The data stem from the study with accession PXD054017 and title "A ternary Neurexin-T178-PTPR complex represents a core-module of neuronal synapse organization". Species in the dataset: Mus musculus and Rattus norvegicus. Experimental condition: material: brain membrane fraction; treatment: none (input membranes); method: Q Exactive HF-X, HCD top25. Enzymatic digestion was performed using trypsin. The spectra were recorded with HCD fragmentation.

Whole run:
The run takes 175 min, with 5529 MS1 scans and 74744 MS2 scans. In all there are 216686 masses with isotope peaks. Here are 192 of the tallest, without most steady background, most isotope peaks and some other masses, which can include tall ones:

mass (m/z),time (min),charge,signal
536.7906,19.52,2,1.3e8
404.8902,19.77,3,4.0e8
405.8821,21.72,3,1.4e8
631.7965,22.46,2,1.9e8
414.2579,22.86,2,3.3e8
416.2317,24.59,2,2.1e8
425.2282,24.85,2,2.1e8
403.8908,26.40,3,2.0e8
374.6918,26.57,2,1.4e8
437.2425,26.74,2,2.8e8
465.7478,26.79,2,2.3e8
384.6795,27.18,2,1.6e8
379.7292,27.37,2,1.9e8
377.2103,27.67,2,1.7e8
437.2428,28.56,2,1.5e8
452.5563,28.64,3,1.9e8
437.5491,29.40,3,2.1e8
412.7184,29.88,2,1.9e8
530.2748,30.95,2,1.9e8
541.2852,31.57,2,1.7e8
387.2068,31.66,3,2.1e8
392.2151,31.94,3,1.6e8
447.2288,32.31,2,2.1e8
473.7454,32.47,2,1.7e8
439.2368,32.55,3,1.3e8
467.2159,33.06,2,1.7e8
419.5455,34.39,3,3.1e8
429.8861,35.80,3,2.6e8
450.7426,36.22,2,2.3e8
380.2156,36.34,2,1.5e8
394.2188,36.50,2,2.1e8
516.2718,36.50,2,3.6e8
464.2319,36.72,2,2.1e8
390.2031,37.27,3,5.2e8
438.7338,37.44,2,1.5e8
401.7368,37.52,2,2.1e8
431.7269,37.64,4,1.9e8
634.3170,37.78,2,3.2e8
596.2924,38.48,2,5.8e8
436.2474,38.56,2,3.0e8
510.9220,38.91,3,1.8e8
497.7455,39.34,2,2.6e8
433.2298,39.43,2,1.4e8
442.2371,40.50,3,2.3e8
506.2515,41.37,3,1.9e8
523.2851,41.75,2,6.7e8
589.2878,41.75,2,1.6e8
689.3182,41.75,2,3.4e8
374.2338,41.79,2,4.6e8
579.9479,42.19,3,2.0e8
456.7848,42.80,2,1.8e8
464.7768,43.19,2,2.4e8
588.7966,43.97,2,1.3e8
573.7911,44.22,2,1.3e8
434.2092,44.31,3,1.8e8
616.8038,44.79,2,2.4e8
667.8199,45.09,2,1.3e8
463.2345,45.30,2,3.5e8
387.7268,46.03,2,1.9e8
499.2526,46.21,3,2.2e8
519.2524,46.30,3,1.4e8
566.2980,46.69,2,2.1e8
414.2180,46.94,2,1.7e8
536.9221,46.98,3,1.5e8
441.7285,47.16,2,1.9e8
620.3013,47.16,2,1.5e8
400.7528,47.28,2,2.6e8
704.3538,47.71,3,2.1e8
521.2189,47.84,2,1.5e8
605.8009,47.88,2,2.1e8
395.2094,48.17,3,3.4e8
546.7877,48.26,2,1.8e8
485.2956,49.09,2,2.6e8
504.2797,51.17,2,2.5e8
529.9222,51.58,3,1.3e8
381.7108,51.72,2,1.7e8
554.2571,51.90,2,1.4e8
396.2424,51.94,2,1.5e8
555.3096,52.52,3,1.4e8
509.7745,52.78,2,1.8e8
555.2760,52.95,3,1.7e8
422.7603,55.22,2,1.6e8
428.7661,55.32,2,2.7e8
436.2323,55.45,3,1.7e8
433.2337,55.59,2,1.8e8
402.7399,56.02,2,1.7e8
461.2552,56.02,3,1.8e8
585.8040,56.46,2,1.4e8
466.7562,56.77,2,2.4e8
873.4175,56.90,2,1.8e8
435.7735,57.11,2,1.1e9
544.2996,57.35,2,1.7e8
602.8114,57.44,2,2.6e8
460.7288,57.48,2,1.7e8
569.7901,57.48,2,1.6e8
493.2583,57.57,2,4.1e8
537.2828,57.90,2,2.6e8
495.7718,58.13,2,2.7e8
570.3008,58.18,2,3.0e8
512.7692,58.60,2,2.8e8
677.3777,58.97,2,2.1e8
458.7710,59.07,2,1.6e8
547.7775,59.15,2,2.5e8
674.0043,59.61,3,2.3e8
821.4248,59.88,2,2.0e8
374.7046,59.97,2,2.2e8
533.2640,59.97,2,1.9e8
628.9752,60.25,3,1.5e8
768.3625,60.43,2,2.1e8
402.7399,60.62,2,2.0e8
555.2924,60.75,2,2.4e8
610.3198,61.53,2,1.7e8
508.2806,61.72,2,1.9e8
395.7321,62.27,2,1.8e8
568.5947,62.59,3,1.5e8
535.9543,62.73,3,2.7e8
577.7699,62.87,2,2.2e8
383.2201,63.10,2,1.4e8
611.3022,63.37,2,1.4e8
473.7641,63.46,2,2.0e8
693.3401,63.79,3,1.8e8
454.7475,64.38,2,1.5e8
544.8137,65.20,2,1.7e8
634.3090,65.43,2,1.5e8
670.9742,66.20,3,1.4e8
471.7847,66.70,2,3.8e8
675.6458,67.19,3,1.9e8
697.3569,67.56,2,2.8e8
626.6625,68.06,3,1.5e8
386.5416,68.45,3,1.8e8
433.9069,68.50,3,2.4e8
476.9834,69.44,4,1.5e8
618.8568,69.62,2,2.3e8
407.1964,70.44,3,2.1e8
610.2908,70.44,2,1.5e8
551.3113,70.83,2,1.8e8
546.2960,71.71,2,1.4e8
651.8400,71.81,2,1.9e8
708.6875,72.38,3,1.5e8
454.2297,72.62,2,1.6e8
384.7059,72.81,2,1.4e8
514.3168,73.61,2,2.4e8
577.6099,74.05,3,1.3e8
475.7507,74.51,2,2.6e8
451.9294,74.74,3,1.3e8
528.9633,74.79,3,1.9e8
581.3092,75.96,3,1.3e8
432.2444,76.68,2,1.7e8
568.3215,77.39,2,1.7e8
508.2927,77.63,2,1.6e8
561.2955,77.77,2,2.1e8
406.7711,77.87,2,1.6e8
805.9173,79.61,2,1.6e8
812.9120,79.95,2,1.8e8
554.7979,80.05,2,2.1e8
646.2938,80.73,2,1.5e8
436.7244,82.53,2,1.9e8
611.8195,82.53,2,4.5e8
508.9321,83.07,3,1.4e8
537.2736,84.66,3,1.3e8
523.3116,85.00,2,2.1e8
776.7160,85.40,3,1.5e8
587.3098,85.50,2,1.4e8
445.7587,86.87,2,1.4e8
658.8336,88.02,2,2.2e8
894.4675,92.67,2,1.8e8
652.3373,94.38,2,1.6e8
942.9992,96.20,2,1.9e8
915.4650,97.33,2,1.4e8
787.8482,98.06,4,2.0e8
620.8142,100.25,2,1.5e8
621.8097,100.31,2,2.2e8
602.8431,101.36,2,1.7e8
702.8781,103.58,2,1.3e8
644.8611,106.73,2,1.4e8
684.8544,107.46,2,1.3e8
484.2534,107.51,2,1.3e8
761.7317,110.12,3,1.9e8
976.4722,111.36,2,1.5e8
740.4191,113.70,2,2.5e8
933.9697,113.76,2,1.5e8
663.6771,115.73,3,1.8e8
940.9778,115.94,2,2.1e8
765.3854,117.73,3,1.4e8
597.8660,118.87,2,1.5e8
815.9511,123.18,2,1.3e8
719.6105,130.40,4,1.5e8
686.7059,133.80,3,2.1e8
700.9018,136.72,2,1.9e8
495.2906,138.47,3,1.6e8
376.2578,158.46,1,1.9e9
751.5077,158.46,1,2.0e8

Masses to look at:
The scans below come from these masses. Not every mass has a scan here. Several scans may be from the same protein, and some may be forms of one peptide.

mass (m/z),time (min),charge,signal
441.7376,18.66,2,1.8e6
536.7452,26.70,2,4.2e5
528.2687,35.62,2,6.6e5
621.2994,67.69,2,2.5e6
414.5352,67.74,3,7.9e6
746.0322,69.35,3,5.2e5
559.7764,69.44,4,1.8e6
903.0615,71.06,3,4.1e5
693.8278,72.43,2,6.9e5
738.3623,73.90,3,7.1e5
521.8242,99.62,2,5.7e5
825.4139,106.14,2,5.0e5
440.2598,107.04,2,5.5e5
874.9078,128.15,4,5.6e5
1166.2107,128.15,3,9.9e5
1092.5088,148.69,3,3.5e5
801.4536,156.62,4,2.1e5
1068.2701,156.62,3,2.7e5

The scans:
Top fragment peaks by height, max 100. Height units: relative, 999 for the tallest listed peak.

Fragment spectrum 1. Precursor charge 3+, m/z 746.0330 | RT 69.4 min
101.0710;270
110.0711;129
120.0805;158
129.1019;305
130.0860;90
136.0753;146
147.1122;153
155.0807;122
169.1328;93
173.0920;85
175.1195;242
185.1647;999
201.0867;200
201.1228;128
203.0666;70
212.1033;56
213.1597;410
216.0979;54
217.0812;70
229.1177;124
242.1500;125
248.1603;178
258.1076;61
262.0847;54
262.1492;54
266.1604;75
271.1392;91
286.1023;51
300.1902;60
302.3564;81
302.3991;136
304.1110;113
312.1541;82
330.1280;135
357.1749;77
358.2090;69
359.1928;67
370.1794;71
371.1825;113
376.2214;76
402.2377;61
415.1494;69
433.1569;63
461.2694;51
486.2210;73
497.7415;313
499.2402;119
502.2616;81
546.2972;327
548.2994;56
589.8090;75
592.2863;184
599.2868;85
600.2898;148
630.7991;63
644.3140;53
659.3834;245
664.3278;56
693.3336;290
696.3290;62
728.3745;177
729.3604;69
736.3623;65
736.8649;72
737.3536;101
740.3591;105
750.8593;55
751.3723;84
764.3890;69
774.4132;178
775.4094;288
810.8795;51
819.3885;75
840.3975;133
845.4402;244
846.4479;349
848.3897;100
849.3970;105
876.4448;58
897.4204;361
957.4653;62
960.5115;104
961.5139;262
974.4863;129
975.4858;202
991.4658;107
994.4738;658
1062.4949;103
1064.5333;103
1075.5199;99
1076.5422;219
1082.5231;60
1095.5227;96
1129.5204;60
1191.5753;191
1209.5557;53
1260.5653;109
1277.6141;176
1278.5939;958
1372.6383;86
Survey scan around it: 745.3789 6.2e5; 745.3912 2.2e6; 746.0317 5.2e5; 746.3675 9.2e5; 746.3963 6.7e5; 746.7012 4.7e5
Candidates:
#1 IDQEIHKYNTPGFTGC[+57.0215]LSR	99%
Interpreted peaks: 101.0710: immonium Q, 110.0711: immonium H, 120.0805: immonium F, 136.0753: immonium Y, 175.1195: y1, 201.1228: a2, 229.1177: b2, 262.1492: y2, 357.1749: b3, 358.2090: y3-17, 486.2210: b4, 497.7415: y9^2, 592.2863: y5, 693.3336: y6, 736.3623: b6, 740.3591: p-17^3, 750.8593: y13^2, 751.3723: y13^2 13C, 810.8795: y14-17^2, 819.3885: y14^2, 840.3975: y7, 846.4479: b7-18, 897.4204: y8, 994.4738: y9, 1095.5227: y10, 1191.5753: y11-18, 1209.5557: y11, 1372.6383: y12
Looks chimeric with: VISDTEADIGSNLR, 2+, precursor 745.38. Ions: 213.1597: b2, 300.1902: b3, 546.2972: y5, 659.3834: y6, 774.4132: y7, 845.4402: y8, 974.4863: y9, 1075.5199: y10

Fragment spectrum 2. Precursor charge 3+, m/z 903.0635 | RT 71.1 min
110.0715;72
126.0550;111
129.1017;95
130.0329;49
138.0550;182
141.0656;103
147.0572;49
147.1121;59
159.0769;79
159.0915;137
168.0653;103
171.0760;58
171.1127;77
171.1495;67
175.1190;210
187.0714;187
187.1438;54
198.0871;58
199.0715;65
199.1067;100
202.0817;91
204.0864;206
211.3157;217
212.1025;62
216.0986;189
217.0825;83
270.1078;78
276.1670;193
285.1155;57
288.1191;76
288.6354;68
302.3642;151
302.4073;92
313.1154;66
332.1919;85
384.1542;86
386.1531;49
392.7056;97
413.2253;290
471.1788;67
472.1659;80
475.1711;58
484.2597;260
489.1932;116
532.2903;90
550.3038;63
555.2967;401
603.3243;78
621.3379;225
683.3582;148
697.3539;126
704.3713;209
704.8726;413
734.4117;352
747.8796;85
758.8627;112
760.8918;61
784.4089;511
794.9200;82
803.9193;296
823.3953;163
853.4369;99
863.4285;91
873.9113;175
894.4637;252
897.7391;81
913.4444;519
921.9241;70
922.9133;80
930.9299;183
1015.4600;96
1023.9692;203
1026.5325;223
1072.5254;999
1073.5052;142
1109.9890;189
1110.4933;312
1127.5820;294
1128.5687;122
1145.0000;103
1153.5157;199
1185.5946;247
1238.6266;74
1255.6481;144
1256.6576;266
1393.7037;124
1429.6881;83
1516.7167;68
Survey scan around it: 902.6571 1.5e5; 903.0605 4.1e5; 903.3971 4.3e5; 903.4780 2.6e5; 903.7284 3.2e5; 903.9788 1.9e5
Candidates:
#1 ADTNSGDWNTESC[+71.0371]QTLETQAAHTR	90%
Interpreted peaks: 110.0715: immonium H, 159.0769: a2, 159.0915: immonium W, 175.1190: y1, 187.0714: b2, 198.0871: int. TN-18, 199.0715: int. DT-18, 202.0817: int. NS, 216.0986: int. TN, 217.0825: int. DT, 270.1078: b3-18, 276.1670: y2, 288.1191: b3, 384.1542: b4-18, 392.7056: y7^2, 413.2253: y3, 471.1788: b5-18, 472.1659: b5-17, 484.2597: y4, 489.1932: b5, 555.2967: y5, 683.3582: y6, 758.8627: y13^2, 784.4089: y7, 873.9113: y15^2, 913.4444: y8, 921.9241: y16-18^2, 930.9299: y16^2, 1015.4600: y17-17^2, 1023.9692: y17^2, 1026.5325: y9, 1109.9890: y19^2, 1110.4933: y19^2 13C, 1127.5820: y10, 1128.5687: y10 13C, 1145.0000: y20-17^2, 1153.5157: y20^2, 1255.6481: y11, 1429.6881: y12, 1516.7167: y13

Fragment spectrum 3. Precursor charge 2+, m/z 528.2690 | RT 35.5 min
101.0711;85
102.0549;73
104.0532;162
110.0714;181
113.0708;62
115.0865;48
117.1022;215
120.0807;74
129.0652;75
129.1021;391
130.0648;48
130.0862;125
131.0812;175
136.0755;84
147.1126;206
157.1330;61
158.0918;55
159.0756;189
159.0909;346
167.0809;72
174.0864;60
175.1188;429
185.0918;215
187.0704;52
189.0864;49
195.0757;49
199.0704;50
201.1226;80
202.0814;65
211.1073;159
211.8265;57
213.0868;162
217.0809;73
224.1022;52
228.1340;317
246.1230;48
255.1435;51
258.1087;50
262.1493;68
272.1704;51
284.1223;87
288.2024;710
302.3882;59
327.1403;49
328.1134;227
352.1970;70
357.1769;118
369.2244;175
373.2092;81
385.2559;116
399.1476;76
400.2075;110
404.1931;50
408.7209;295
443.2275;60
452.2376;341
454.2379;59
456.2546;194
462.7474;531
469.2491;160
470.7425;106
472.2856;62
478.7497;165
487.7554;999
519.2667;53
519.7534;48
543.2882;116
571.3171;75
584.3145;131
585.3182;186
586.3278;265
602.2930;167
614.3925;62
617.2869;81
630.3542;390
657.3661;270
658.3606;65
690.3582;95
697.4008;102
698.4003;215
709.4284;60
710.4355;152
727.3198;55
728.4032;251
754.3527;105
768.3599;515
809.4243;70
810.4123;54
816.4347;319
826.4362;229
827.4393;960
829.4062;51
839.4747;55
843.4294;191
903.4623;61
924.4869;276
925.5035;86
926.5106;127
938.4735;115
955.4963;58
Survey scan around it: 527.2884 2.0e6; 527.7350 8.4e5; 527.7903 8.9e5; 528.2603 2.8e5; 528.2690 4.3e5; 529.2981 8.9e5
Candidates:
#1 MPENPKSPR	98%
Interpreted peaks: 102.0549: immonium E, 104.0532: immonium M, 158.0918: y1-17, 175.1188: y1, 255.1435: y2-17, 272.1704: y2, 454.2379: y8-17^2, 462.7474: y8^2, 519.2667: p-18^2, 519.7534: p-17^2, 698.4003: y6, 809.4243: y7-18, 810.4123: y7-17, 827.4393: y7, 924.4869: y8, 925.5035: y8 13C
Looks chimeric with: DPDAANSPIR, 2+, precursor 528.26. Ions: 213.0868: b2, 288.2024: y2, 328.1134: b3, 385.2559: y3, 399.1476: b4, 472.2856: y4, 586.3278: y5, 657.3661: y6, 728.4032: y7, 843.4294: y8

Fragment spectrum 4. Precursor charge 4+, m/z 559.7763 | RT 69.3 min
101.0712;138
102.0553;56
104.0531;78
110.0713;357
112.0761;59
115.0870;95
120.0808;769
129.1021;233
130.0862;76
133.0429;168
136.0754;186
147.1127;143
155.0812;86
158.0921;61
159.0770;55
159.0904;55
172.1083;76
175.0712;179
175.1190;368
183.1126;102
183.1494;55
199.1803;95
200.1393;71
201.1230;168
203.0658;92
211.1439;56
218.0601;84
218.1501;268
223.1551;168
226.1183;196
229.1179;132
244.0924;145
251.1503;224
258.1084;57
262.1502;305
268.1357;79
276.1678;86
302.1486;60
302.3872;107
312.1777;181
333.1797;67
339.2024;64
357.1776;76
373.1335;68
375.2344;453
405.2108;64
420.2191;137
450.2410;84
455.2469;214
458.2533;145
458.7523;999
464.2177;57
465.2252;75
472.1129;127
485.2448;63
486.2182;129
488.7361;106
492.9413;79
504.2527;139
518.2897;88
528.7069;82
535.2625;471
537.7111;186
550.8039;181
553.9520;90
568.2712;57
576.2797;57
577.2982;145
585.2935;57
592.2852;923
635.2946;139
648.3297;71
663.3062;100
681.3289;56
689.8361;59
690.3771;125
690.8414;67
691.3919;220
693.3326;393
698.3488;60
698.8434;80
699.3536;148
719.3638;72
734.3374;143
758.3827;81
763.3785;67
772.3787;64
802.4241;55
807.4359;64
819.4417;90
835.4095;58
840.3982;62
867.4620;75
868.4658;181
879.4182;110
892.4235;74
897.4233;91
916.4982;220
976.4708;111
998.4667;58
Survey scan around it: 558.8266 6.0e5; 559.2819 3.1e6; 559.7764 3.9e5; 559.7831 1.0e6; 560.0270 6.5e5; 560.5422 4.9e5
Same neutral mass as scan 1, at another charge and at about the same time. Shared peaks include scan 1's b3, b4, y1, y2, y5, y6, y7 and y8.
Candidates:
#1 IDQEIHKYNTPGFTGC[+57.0215]LSR	99%
Interpreted peaks: 101.0712: immonium Q, 102.0553: immonium E, 110.0713: immonium H, 120.0808: immonium F, 133.0429: immonium C(cam), 136.0754: immonium Y, 158.0921: y1-17, 175.1190: y1, 201.1230: a2, 229.1179: b2, 262.1502: y2, 268.1357: y4^2, 302.1486: int. PGF, 357.1776: b3, 373.1335: int. DQE, 375.2344: y3, 486.2182: b4, 488.7361: y9-18^2, 535.2625: y4, 592.2852: y5, 689.8361: b12-18^2, 693.3326: y6, 698.8434: b12^2, 763.3785: b13-18^2, 772.3787: b13^2, 840.3982: y7, 879.4182: y8-18, 897.4233: y8, 976.4708: y9-18

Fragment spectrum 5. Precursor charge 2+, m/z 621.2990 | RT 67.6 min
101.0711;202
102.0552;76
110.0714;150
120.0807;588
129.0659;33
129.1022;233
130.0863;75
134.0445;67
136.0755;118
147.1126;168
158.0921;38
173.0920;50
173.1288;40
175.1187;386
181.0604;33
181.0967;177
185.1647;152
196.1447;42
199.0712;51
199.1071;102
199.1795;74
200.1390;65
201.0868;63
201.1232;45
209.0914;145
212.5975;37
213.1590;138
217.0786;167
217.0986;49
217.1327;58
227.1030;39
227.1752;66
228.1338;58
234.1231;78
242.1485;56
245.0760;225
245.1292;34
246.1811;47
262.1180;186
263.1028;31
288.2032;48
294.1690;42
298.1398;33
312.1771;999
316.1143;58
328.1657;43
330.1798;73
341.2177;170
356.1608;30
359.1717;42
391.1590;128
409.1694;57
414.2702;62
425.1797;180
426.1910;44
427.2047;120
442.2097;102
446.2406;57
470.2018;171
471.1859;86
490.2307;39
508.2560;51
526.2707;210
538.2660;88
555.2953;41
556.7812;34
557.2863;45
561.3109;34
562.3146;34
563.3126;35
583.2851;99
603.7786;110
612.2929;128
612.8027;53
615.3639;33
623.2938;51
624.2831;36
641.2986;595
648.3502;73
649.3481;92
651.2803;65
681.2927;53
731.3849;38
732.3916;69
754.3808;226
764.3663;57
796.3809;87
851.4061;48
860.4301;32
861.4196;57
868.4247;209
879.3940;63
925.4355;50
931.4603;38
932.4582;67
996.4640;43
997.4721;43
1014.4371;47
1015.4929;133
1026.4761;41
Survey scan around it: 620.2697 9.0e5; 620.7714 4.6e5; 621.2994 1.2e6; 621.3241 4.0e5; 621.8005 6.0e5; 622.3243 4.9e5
Candidates:
#1 EPFNIDVDHR	99%
Interpreted peaks: 102.0552: a1, 110.0714: immonium H, 120.0807: immonium F, 158.0921: y1-17, 175.1187: y1, 199.1071: a2, 200.1390: int. NI-28, 209.0914: b2-18, 217.1327: int. PF-28, 227.1030: b2, 228.1338: int. NI, 234.1231: int. FN-28, 245.1292: int. PF, 262.1180: int. FN, 294.1690: y2-18, 312.1771: y2, 356.1608: b3-18, 359.1717: int. PFN, 427.2047: y3, 470.2018: b4-18, 471.1859: b4-17, 490.2307: int. FNID, 508.2560: y8^2, 526.2707: y4, 556.7812: y9^2, 557.2863: y9^2 13C, 583.2851: b5-18, 612.2929: p-18^2, 612.8027: p-18^2 13C, 623.2938: y5-18, 641.2986: y5, 754.3808: y6, 851.4061: y7-17, 868.4247: y7, 997.4721: y8-18, 1015.4929: y8

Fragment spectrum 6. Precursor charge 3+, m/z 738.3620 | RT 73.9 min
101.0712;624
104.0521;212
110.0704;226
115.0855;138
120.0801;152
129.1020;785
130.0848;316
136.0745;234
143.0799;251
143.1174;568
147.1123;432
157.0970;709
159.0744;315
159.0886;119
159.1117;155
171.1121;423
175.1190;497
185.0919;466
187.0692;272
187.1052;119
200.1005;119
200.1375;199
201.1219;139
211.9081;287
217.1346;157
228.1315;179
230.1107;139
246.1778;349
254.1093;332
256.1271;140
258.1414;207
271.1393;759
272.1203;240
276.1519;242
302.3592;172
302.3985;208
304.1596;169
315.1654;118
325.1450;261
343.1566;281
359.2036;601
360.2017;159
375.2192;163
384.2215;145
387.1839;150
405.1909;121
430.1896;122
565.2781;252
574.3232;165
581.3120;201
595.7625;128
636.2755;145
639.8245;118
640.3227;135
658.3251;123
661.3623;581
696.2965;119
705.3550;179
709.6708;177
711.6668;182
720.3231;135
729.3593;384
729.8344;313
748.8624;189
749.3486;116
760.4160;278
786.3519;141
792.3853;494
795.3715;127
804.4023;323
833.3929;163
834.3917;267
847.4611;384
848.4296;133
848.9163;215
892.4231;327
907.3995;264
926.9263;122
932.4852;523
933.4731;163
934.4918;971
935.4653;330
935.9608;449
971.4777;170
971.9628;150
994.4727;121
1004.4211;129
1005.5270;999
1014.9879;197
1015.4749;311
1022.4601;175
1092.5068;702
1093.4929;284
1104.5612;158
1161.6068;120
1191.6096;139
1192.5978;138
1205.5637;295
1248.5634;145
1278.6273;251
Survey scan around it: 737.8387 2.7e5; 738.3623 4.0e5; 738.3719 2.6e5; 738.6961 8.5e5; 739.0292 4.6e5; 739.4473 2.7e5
Candidates:
#1 SPSASSLSSMSSVASSVSSKPSR	99%
Interpreted peaks: 104.0521: immonium M, 143.1174: int. VA-28, 157.0970: a2, 159.0744: int. SA, 159.1117: int. SV-28, 171.1121: int. VA, 175.1190: y1, 185.0919: b2, 187.1052: int. SV, 201.1219: int. SL, 254.1093: b3-18, 256.1271: int. PSA, 258.1414: int. SVA, 272.1203: b3, 315.1654: a4, 325.1450: b4-18, 343.1566: b4, 359.2036: y3, 360.2017: y3 13C, 430.1896: b5, 574.3232: y5, 639.8245: y13^2, 640.3227: y13^2 13C, 661.3623: y6, 705.3550: y14^2, 748.8624: y15^2, 760.4160: y7, 786.3519: b9-18, 792.3853: y16^2, 847.4611: y8, 848.9163: y17^2, 892.4231: y18^2, 926.9263: y19-18^2, 934.4918: y9, 935.9608: y19^2, 971.4777: y20^2, 1004.4211: b11-18, 1005.5270: y10, 1014.9879: y21^2, 1015.4749: y21^2 13C, 1022.4601: b11, 1104.5612: y11, 1191.6096: y12, 1192.5978: y12 13C, 1278.6273: y13

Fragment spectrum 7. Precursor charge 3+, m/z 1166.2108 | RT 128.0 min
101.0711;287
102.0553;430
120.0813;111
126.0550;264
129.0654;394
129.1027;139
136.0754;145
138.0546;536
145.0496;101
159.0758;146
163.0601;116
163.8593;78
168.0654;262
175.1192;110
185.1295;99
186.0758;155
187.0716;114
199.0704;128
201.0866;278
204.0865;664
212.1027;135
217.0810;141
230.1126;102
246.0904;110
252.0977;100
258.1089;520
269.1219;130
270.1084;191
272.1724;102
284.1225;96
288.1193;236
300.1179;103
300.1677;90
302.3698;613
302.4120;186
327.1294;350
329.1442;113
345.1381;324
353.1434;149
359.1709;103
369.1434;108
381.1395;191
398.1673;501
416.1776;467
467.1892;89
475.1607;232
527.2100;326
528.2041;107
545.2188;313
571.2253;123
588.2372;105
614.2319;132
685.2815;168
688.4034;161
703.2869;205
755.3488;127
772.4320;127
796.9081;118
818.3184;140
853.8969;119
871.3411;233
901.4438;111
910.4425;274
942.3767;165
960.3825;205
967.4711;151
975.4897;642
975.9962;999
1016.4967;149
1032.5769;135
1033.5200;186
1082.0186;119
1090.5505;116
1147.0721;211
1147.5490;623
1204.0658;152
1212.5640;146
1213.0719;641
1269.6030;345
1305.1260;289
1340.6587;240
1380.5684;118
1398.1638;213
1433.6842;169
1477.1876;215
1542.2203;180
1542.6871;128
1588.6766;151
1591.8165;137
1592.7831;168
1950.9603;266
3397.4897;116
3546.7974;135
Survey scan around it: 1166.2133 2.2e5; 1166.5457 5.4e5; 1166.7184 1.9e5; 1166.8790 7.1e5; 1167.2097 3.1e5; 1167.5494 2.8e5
Candidates:
#1 GAESAESADAAIMNNDPNFTETIDESKKEWLI	90%
Interpreted peaks: 101.0711: a2, 102.0553: immonium E, 120.0813: immonium F, 129.0654: b2, 230.1126: a3, 258.1089: b3, 270.1084: int. AES-18, 288.1193: int. AES, 327.1294: b4-18, 329.1442: int. ADAA, 345.1381: b4, 359.1709: int. IMN, 398.1673: b5-18, 416.1776: b5, 475.1607: int. MNND, 527.2100: b6-18, 528.2041: b6-18 13C, 545.2188: b6, 614.2319: b7-18, 685.2815: b8-18, 688.4034: y5, 703.2869: b8, 818.3184: b9, 871.3411: b10-18, 942.3767: b11-18, 960.3825: b11, 975.4897: y16^2, 975.9962: y16^2 13C, 1032.5769: y8, 1147.0721: y19^2, 1204.0658: y20-17^2, 1212.5640: y20^2, 1591.8165: y13

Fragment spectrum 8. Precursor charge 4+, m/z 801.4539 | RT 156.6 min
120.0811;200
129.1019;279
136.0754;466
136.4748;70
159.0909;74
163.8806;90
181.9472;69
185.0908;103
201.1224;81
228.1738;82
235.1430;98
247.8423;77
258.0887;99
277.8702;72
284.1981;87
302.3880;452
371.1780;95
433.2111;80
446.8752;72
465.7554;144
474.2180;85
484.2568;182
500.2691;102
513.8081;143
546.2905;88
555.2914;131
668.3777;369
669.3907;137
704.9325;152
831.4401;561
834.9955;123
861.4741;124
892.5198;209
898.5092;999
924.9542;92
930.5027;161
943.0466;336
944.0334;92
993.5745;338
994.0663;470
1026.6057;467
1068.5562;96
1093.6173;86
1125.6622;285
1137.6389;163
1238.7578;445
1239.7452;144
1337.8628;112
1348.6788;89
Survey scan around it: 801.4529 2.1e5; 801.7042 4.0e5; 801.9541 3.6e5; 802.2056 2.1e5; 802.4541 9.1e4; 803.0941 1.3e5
Candidates:
#1 APC[+57.0215]ILLYVSSLTTDFLAVLVKPTGNLQIR	99%
Interpreted peaks: 120.0811: immonium F, 136.0754: immonium Y, 201.1224: int. SL, 228.1738: int. VK, 258.0887: int. PC[+57.0215], 284.1981: int. LAV, 371.1780: int. PC[+57.0215]I, 484.2568: int. PC[+57.0215]IL, 513.8081: y9^2, 555.2914: b5, 668.3777: b6, 669.3907: b6 13C, 704.9325: y13^2, 831.4401: b7, 834.9955: y15^2, 892.5198: y16^2, 898.5092: y8, 930.5027: b8, 943.0466: y17^2, 993.5745: y18^2, 994.0663: y18^2 13C, 1026.6057: y9, 1093.6173: y20^2, 1125.6622: y10, 1238.7578: y11, 1239.7452: y11 13C

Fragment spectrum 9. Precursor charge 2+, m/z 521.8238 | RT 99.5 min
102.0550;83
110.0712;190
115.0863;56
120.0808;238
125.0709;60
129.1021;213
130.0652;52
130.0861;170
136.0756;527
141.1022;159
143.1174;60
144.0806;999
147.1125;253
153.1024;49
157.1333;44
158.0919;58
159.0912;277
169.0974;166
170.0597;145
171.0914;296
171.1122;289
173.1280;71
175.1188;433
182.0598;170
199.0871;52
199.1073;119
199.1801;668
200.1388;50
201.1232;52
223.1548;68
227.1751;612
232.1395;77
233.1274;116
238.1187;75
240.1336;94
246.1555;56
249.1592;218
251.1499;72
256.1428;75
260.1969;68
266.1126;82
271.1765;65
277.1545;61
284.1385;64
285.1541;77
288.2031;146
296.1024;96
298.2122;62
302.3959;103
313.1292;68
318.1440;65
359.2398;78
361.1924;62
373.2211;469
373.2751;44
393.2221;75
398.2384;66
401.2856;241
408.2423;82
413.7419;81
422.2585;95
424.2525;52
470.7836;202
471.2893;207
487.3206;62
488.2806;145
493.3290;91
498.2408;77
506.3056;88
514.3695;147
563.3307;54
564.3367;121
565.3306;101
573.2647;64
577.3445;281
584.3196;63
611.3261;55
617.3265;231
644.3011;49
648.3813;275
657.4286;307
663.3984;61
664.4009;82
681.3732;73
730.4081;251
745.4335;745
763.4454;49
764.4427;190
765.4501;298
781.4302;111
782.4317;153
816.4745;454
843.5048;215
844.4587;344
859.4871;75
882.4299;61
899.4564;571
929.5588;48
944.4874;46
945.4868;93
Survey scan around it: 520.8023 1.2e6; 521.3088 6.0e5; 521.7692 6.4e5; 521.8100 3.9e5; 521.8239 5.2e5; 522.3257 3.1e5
Candidates:
#1 LLAPAALAFR	98%
Interpreted peaks: 120.0808: immonium F, 158.0919: y1-17, 175.1188: y1, 199.1801: a2, 227.1751: b2, 240.1336: int. APA, 298.2122: b3, 373.2211: y7^2, 393.2221: y3, 424.2525: int. PAALA, 506.3056: y4, 577.3445: y5, 648.3813: y6, 745.4335: y7, 816.4745: y8, 929.5588: y9

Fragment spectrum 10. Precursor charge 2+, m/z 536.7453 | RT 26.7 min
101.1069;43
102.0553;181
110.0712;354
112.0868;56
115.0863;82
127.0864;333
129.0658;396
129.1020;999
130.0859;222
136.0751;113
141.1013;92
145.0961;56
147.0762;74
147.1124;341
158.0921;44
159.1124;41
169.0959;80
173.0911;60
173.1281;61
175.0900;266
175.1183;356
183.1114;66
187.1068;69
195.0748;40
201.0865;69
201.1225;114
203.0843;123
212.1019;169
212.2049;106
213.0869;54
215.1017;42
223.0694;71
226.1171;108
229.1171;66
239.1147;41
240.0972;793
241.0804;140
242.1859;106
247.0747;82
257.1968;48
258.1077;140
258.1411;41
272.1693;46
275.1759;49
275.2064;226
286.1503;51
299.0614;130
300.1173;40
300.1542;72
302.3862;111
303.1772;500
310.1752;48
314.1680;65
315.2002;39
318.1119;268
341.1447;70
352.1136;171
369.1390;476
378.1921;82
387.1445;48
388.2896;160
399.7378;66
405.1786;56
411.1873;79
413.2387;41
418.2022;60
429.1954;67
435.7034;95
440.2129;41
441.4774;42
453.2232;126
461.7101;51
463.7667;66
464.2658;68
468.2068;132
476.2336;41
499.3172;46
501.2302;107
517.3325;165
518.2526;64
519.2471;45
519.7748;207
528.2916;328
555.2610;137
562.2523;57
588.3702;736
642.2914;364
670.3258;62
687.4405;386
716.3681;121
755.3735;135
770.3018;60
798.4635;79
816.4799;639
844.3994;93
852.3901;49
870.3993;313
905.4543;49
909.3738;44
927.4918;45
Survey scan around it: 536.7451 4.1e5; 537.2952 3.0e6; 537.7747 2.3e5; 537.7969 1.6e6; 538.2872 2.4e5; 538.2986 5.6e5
Candidates:
#1 AMDLSHDQR	99%
Interpreted peaks: 110.0712: immonium H, 112.0868: immonium R-17, 158.0921: y1-17, 175.0900: a2, 175.1183: y1, 203.0843: b2, 286.1503: y2-17, 303.1772: y2, 318.1119: b3, 378.1921: y6^2, 418.2022: y3, 435.7034: y7^2, 501.2302: y8^2, 555.2610: y4, 642.2914: y5, 755.3735: y6, 770.3018: b7, 852.3901: y7-18, 870.3993: y7

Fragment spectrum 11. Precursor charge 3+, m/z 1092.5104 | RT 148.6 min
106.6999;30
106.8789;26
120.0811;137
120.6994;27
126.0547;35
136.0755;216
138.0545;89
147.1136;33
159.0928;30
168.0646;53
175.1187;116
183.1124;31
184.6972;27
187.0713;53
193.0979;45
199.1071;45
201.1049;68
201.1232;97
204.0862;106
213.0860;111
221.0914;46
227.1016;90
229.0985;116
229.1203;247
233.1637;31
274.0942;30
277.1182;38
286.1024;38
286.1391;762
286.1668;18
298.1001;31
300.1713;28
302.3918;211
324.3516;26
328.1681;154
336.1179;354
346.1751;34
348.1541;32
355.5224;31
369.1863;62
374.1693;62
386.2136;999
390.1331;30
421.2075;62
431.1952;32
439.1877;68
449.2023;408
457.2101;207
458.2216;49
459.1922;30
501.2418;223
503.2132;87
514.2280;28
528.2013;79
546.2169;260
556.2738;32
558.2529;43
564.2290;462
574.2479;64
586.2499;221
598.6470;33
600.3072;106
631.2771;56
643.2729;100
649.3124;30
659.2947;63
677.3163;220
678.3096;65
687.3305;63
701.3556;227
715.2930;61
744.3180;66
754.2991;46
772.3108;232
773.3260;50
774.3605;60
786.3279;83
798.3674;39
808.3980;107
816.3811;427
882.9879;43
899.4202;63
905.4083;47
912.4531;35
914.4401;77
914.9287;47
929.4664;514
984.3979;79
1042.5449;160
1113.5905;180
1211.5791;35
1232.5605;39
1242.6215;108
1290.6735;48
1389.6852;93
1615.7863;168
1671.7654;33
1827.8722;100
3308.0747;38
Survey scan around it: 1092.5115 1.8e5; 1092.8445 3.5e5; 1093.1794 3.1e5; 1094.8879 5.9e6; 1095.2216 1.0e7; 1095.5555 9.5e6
Candidates:
#1 C[+57.0215]RC[+57.0215]PLEHHEVRM[+15.9949]TSAEAIAVAGSAQEHGR	70%
#2 SLSAREGDSATFEC[+57.0215]TVSESETTGRWELGGR	5%
Different peptides fit this precursor.
Interpreted peaks for the first candidate: 175.1187: y1, 369.1863: y3, 421.2075: y8^2, 449.2023: a3, 574.2479: b4, 687.3305: b5, 798.3674: b6-18, 816.3811: b6, 905.4083: b14^2, 912.4531: y9, 1389.6852: b25^2

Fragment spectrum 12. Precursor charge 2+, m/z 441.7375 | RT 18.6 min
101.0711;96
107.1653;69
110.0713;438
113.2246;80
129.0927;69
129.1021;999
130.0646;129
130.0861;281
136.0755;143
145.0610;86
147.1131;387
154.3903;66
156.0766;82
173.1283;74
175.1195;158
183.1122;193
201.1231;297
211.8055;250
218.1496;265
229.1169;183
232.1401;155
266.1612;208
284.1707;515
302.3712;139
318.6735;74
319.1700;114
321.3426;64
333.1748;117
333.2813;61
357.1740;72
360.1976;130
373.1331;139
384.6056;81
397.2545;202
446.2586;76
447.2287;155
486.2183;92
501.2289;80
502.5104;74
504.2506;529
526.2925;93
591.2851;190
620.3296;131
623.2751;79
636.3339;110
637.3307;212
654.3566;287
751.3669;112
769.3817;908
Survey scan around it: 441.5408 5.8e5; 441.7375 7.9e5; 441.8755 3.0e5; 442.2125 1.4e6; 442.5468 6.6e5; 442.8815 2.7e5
Compared with scan 4, this peptide measures about 1353.62 Da lighter. The peaks in common include scan 4's b2, b3 and b4.
Candidates:
#1 IDQEIHK	98%
Interpreted peaks: 101.0711: immonium Q, 110.0713: immonium H, 129.1021: y1-18, 130.0861: y1-17, 147.1131: y1, 201.1231: a2, 229.1169: b2, 266.1612: y2-18, 284.1707: y2, 318.6735: y5-18^2, 319.1700: y5-17^2, 357.1740: b3, 373.1331: int. DQE, 397.2545: y3, 486.2183: b4, 526.2925: y4, 636.3339: y5-18, 637.3307: y5-17, 654.3566: y5, 751.3669: y6-18, 769.3817: y6
Looks chimeric with: AKDWGSSSGSQGR, 3+, precursor 441.54. Ions: 175.1195: y1, 232.1401: y2, 360.1976: y3, 447.2287: y4, 504.2506: y5, 591.2851: y6

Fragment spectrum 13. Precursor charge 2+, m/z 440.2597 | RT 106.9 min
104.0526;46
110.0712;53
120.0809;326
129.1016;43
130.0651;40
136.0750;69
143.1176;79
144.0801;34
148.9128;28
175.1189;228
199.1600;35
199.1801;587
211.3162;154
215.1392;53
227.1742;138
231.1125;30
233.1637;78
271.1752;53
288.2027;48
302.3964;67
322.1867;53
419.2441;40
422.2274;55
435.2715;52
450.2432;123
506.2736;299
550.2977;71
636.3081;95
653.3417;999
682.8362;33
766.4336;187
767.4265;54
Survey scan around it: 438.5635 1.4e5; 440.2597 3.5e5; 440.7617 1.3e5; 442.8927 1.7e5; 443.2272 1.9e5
Candidates:
#1 LLFSMLR	98%
Interpreted peaks: 104.0526: immonium M, 120.0809: immonium F, 175.1189: y1, 199.1801: a2, 227.1742: b2, 271.1752: y2-17, 288.2027: y2, 419.2441: y3, 506.2736: y4, 636.3081: y5-17, 653.3417: y5, 766.4336: y6, 767.4265: y6 13C

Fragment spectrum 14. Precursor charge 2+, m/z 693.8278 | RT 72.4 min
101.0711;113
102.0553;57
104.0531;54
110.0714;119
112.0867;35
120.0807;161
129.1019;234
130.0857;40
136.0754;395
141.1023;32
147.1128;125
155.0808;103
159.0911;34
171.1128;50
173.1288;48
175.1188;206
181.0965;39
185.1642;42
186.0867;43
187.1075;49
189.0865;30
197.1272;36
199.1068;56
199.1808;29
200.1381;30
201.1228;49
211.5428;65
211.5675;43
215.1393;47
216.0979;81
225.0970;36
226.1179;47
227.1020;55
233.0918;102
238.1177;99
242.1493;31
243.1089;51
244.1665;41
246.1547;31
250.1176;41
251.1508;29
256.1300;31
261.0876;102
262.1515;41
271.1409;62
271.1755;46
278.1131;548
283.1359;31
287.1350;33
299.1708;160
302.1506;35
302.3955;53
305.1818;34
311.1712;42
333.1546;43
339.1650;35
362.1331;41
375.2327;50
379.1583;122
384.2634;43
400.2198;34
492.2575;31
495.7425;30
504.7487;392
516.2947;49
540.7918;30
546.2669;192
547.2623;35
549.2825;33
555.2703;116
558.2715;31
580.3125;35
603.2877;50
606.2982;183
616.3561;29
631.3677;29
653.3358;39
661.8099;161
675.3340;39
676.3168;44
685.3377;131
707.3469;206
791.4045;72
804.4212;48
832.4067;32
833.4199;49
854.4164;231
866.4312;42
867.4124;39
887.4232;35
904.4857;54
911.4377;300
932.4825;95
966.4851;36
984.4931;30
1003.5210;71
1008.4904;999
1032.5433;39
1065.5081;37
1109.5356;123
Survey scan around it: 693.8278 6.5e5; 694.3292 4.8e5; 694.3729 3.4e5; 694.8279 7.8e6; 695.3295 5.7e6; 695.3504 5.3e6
Against scan 4, this peptide measures about 849.44 Da lighter. The peaks in common include that scan's y1, y2 and y3.
Candidates:
#1 YNTPGFTGC[+71.0371]LSR	90%
Interpreted peaks: 112.0867: immonium R-17, 120.0807: immonium F, 136.0754: immonium Y, 155.0808: int. PG, 171.1128: int. TP-28, 173.1288: int. LS-28, 175.1188: y1, 181.0965: int. TP-18, 199.1068: int. TP, 201.1228: int. LS, 216.0979: int. NT, 238.1177: int. TPG-18, 250.1176: a2, 256.1300: int. TPG, 261.0876: b2-17, 262.1515: y2, 278.1131: b2, 302.1506: int. PGF, 362.1331: b3-17, 375.2327: y3, 379.1583: b3, 495.7425: y9-18^2, 504.7487: y9^2, 546.2669: y10-18^2, 549.2825: y4, 555.2703: y10^2, 603.2877: y11-18^2, 606.2982: y5, 707.3469: y6, 854.4164: y7, 911.4377: y8, 1008.4904: y9, 1109.5356: y10

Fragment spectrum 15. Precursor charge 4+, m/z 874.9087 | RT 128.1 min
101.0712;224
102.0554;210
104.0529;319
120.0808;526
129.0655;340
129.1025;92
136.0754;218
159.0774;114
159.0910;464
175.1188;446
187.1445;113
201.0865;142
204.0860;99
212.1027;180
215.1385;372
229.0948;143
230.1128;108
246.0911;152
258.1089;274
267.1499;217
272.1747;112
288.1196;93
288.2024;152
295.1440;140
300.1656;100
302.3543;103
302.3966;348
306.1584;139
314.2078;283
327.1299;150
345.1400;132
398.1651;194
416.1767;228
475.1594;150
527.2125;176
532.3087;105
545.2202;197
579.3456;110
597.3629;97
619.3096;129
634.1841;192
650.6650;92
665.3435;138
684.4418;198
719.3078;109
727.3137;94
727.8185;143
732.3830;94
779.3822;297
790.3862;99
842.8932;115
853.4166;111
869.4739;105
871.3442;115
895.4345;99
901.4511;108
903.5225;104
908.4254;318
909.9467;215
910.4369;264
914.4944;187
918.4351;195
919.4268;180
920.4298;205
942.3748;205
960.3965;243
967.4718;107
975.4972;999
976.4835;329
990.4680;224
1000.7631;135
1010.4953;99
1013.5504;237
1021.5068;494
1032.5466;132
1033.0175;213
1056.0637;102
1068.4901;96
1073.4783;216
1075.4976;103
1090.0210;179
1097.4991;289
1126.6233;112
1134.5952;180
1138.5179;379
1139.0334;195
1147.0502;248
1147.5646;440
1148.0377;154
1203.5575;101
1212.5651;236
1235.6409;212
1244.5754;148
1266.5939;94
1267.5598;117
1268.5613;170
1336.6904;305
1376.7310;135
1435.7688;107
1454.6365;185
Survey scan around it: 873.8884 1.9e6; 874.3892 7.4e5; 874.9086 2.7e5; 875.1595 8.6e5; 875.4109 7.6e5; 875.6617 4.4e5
The same neutral mass as scan 7, in a different charge state and at about the same time. Shared peaks include that scan's b3, b4, b5, b6, b11, y16^2, y19^2 and y20^2.
Candidates:
#1 GAESAESADAAIMNNDPNFTETIDESKKEWLI	90%
Interpreted peaks: 101.0712: a2, 102.0554: immonium E, 104.0529: immonium M, 120.0808: immonium F, 129.0655: b2, 159.0910: immonium W, 230.1128: a3, 258.1089: b3, 288.1196: int. AES, 327.1299: b4-18, 345.1400: b4, 398.1651: b5-18, 416.1767: b5, 475.1594: int. MNND, 527.2125: b6-18, 545.2202: b6, 650.6650: y16^3, 842.8932: y30^4, 871.3442: b10-18, 903.5225: y7, 918.4351: y15-17^2, 942.3748: b11-18, 960.3965: b11, 975.4972: y16^2, 1032.5466: y8, 1033.0175: y17^2, 1073.4783: b12, 1090.0210: y18^2, 1138.5179: y19-17^2, 1139.0334: y19-17^2 13C, 1147.0502: y19^2, 1147.5646: y19^2 13C, 1203.5575: y20-18^2, 1212.5651: y20^2
Looks chimeric with: TLVVTTILENPYVMR, 2+, precursor 874.98. Ions: 175.1188: y1, 215.1385: b2, 306.1584: y2, 314.2078: b3, 665.3435: y5, 779.3822: y6, 908.4254: y7, 1021.5068: y8, 1134.5952: y9, 1235.6409: y10, 1336.6904: y11, 1435.7688: y12

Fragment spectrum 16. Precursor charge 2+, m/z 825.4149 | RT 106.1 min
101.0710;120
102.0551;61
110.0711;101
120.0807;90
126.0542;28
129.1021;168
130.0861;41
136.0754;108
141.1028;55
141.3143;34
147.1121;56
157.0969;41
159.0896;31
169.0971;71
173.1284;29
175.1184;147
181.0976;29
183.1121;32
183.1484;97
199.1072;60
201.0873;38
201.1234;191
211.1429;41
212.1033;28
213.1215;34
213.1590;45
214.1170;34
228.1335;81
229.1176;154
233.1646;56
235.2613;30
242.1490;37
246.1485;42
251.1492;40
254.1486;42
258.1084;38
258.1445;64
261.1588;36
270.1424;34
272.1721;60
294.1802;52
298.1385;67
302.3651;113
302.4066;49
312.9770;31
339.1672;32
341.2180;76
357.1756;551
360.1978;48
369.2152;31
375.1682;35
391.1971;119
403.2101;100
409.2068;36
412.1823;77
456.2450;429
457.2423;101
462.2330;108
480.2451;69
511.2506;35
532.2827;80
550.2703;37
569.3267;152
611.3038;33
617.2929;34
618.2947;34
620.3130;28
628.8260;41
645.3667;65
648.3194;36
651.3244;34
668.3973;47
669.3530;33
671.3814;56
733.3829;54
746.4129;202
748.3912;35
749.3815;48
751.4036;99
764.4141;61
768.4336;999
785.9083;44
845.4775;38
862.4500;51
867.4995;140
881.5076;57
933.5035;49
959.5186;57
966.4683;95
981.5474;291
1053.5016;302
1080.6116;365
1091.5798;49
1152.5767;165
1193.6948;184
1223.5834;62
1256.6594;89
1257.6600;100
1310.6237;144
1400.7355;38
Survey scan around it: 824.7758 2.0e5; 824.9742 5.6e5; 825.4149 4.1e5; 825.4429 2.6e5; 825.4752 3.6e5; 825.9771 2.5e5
Candidates:
#1 EPISAVSSDITFPMR	99%
Interpreted peaks: 102.0551: a1, 120.0807: immonium F, 175.1184: y1, 199.1072: a2, 403.2101: y3, 409.2068: b4-18, 480.2451: b5-18, 550.2703: y4, 651.3244: y5, 746.4129: y6-18, 764.4141: y6, 966.4683: y8, 1053.5016: y9, 1152.5767: y10, 1223.5834: y11, 1310.6237: y12
Looks chimeric with: DIQVIVNVPPTVQAR, 2+, precursor 824.97. Ions: 229.1176: b2, 357.1756: b3, 456.2450: b4, 569.3267: b5, 668.3973: b6, 671.3814: y6, 768.4336: y7, 867.4995: y8, 881.5076: b8, 981.5474: y9, 1080.6116: y10, 1193.6948: y11

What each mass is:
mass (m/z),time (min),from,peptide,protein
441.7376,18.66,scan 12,IDQEIHK,Cntnap2
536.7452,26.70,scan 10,AMDLSHDQR,Nbea
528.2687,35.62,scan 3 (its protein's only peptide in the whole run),MPENPKSPR,RCG39833 (A6I868) (rests on one peptide)
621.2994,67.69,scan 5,EPFNIDVDHR,Cntnap2
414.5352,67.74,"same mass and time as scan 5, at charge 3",EPFNIDVDHR,Cntnap2
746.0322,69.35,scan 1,IDQEIHKYNTPGFTGC[+57.0215]LSR,Cntnap2
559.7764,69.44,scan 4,IDQEIHKYNTPGFTGC[+57.0215]LSR,Cntnap2
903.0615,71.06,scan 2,ADTNSGDWNTESC[+71.0371]QTLETQAAHTR,Adgrb2
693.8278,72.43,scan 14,YNTPGFTGC[+71.0371]LSR,Cntnap2
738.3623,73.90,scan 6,SPSASSLSSMSSVASSVSSKPSR,Clip1
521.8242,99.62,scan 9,LLAPAALAFR,Adgrb2
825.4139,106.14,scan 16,EPISAVSSDITFPMR,Adgrb2
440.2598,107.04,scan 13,LLFSMLR,Nbea
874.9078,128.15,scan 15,GAESAESADAAIMNNDPNFTETIDESKKEWLI,Cntnap2
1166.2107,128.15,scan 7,GAESAESADAAIMNNDPNFTETIDESKKEWLI,Cntnap2
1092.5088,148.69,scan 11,C[+57.0215]RC[+57.0215]PLEHHEVRM[+15.9949]TSAEAIAVAGSAQEHGR (uncertain),-
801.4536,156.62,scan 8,APC[+57.0215]ILLYVSSLTTDFLAVLVKPTGNLQIR,Cntnap2
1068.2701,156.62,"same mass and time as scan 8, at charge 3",APC[+57.0215]ILLYVSSLTTDFLAVLVKPTGNLQIR,Cntnap2

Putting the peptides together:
- Scans 1, 4, 5, 7, 8, 12, 14 and 15: 6 peptides of Contactin-associated protein-like 2 (Cntnap2, Q9CPW0). These scans cover residues 1061-1089, 1097-1106, 1164-1182 and 1301-1332 of its 1332 residues.
- Scans 2, 9 and 16: 3 peptides of Adhesion G protein-coupled receptor B2 (Adgrb2, Q8CGM1). These scans cover residues 163-172, 720-734 and 876-899 of its 1561 residues.
- Scans 10 and 13: 2 peptides of Neurobeachin (Nbea, Q9EPN1). These scans cover residues 187-193 and 2899-2907 of its 2936 residues.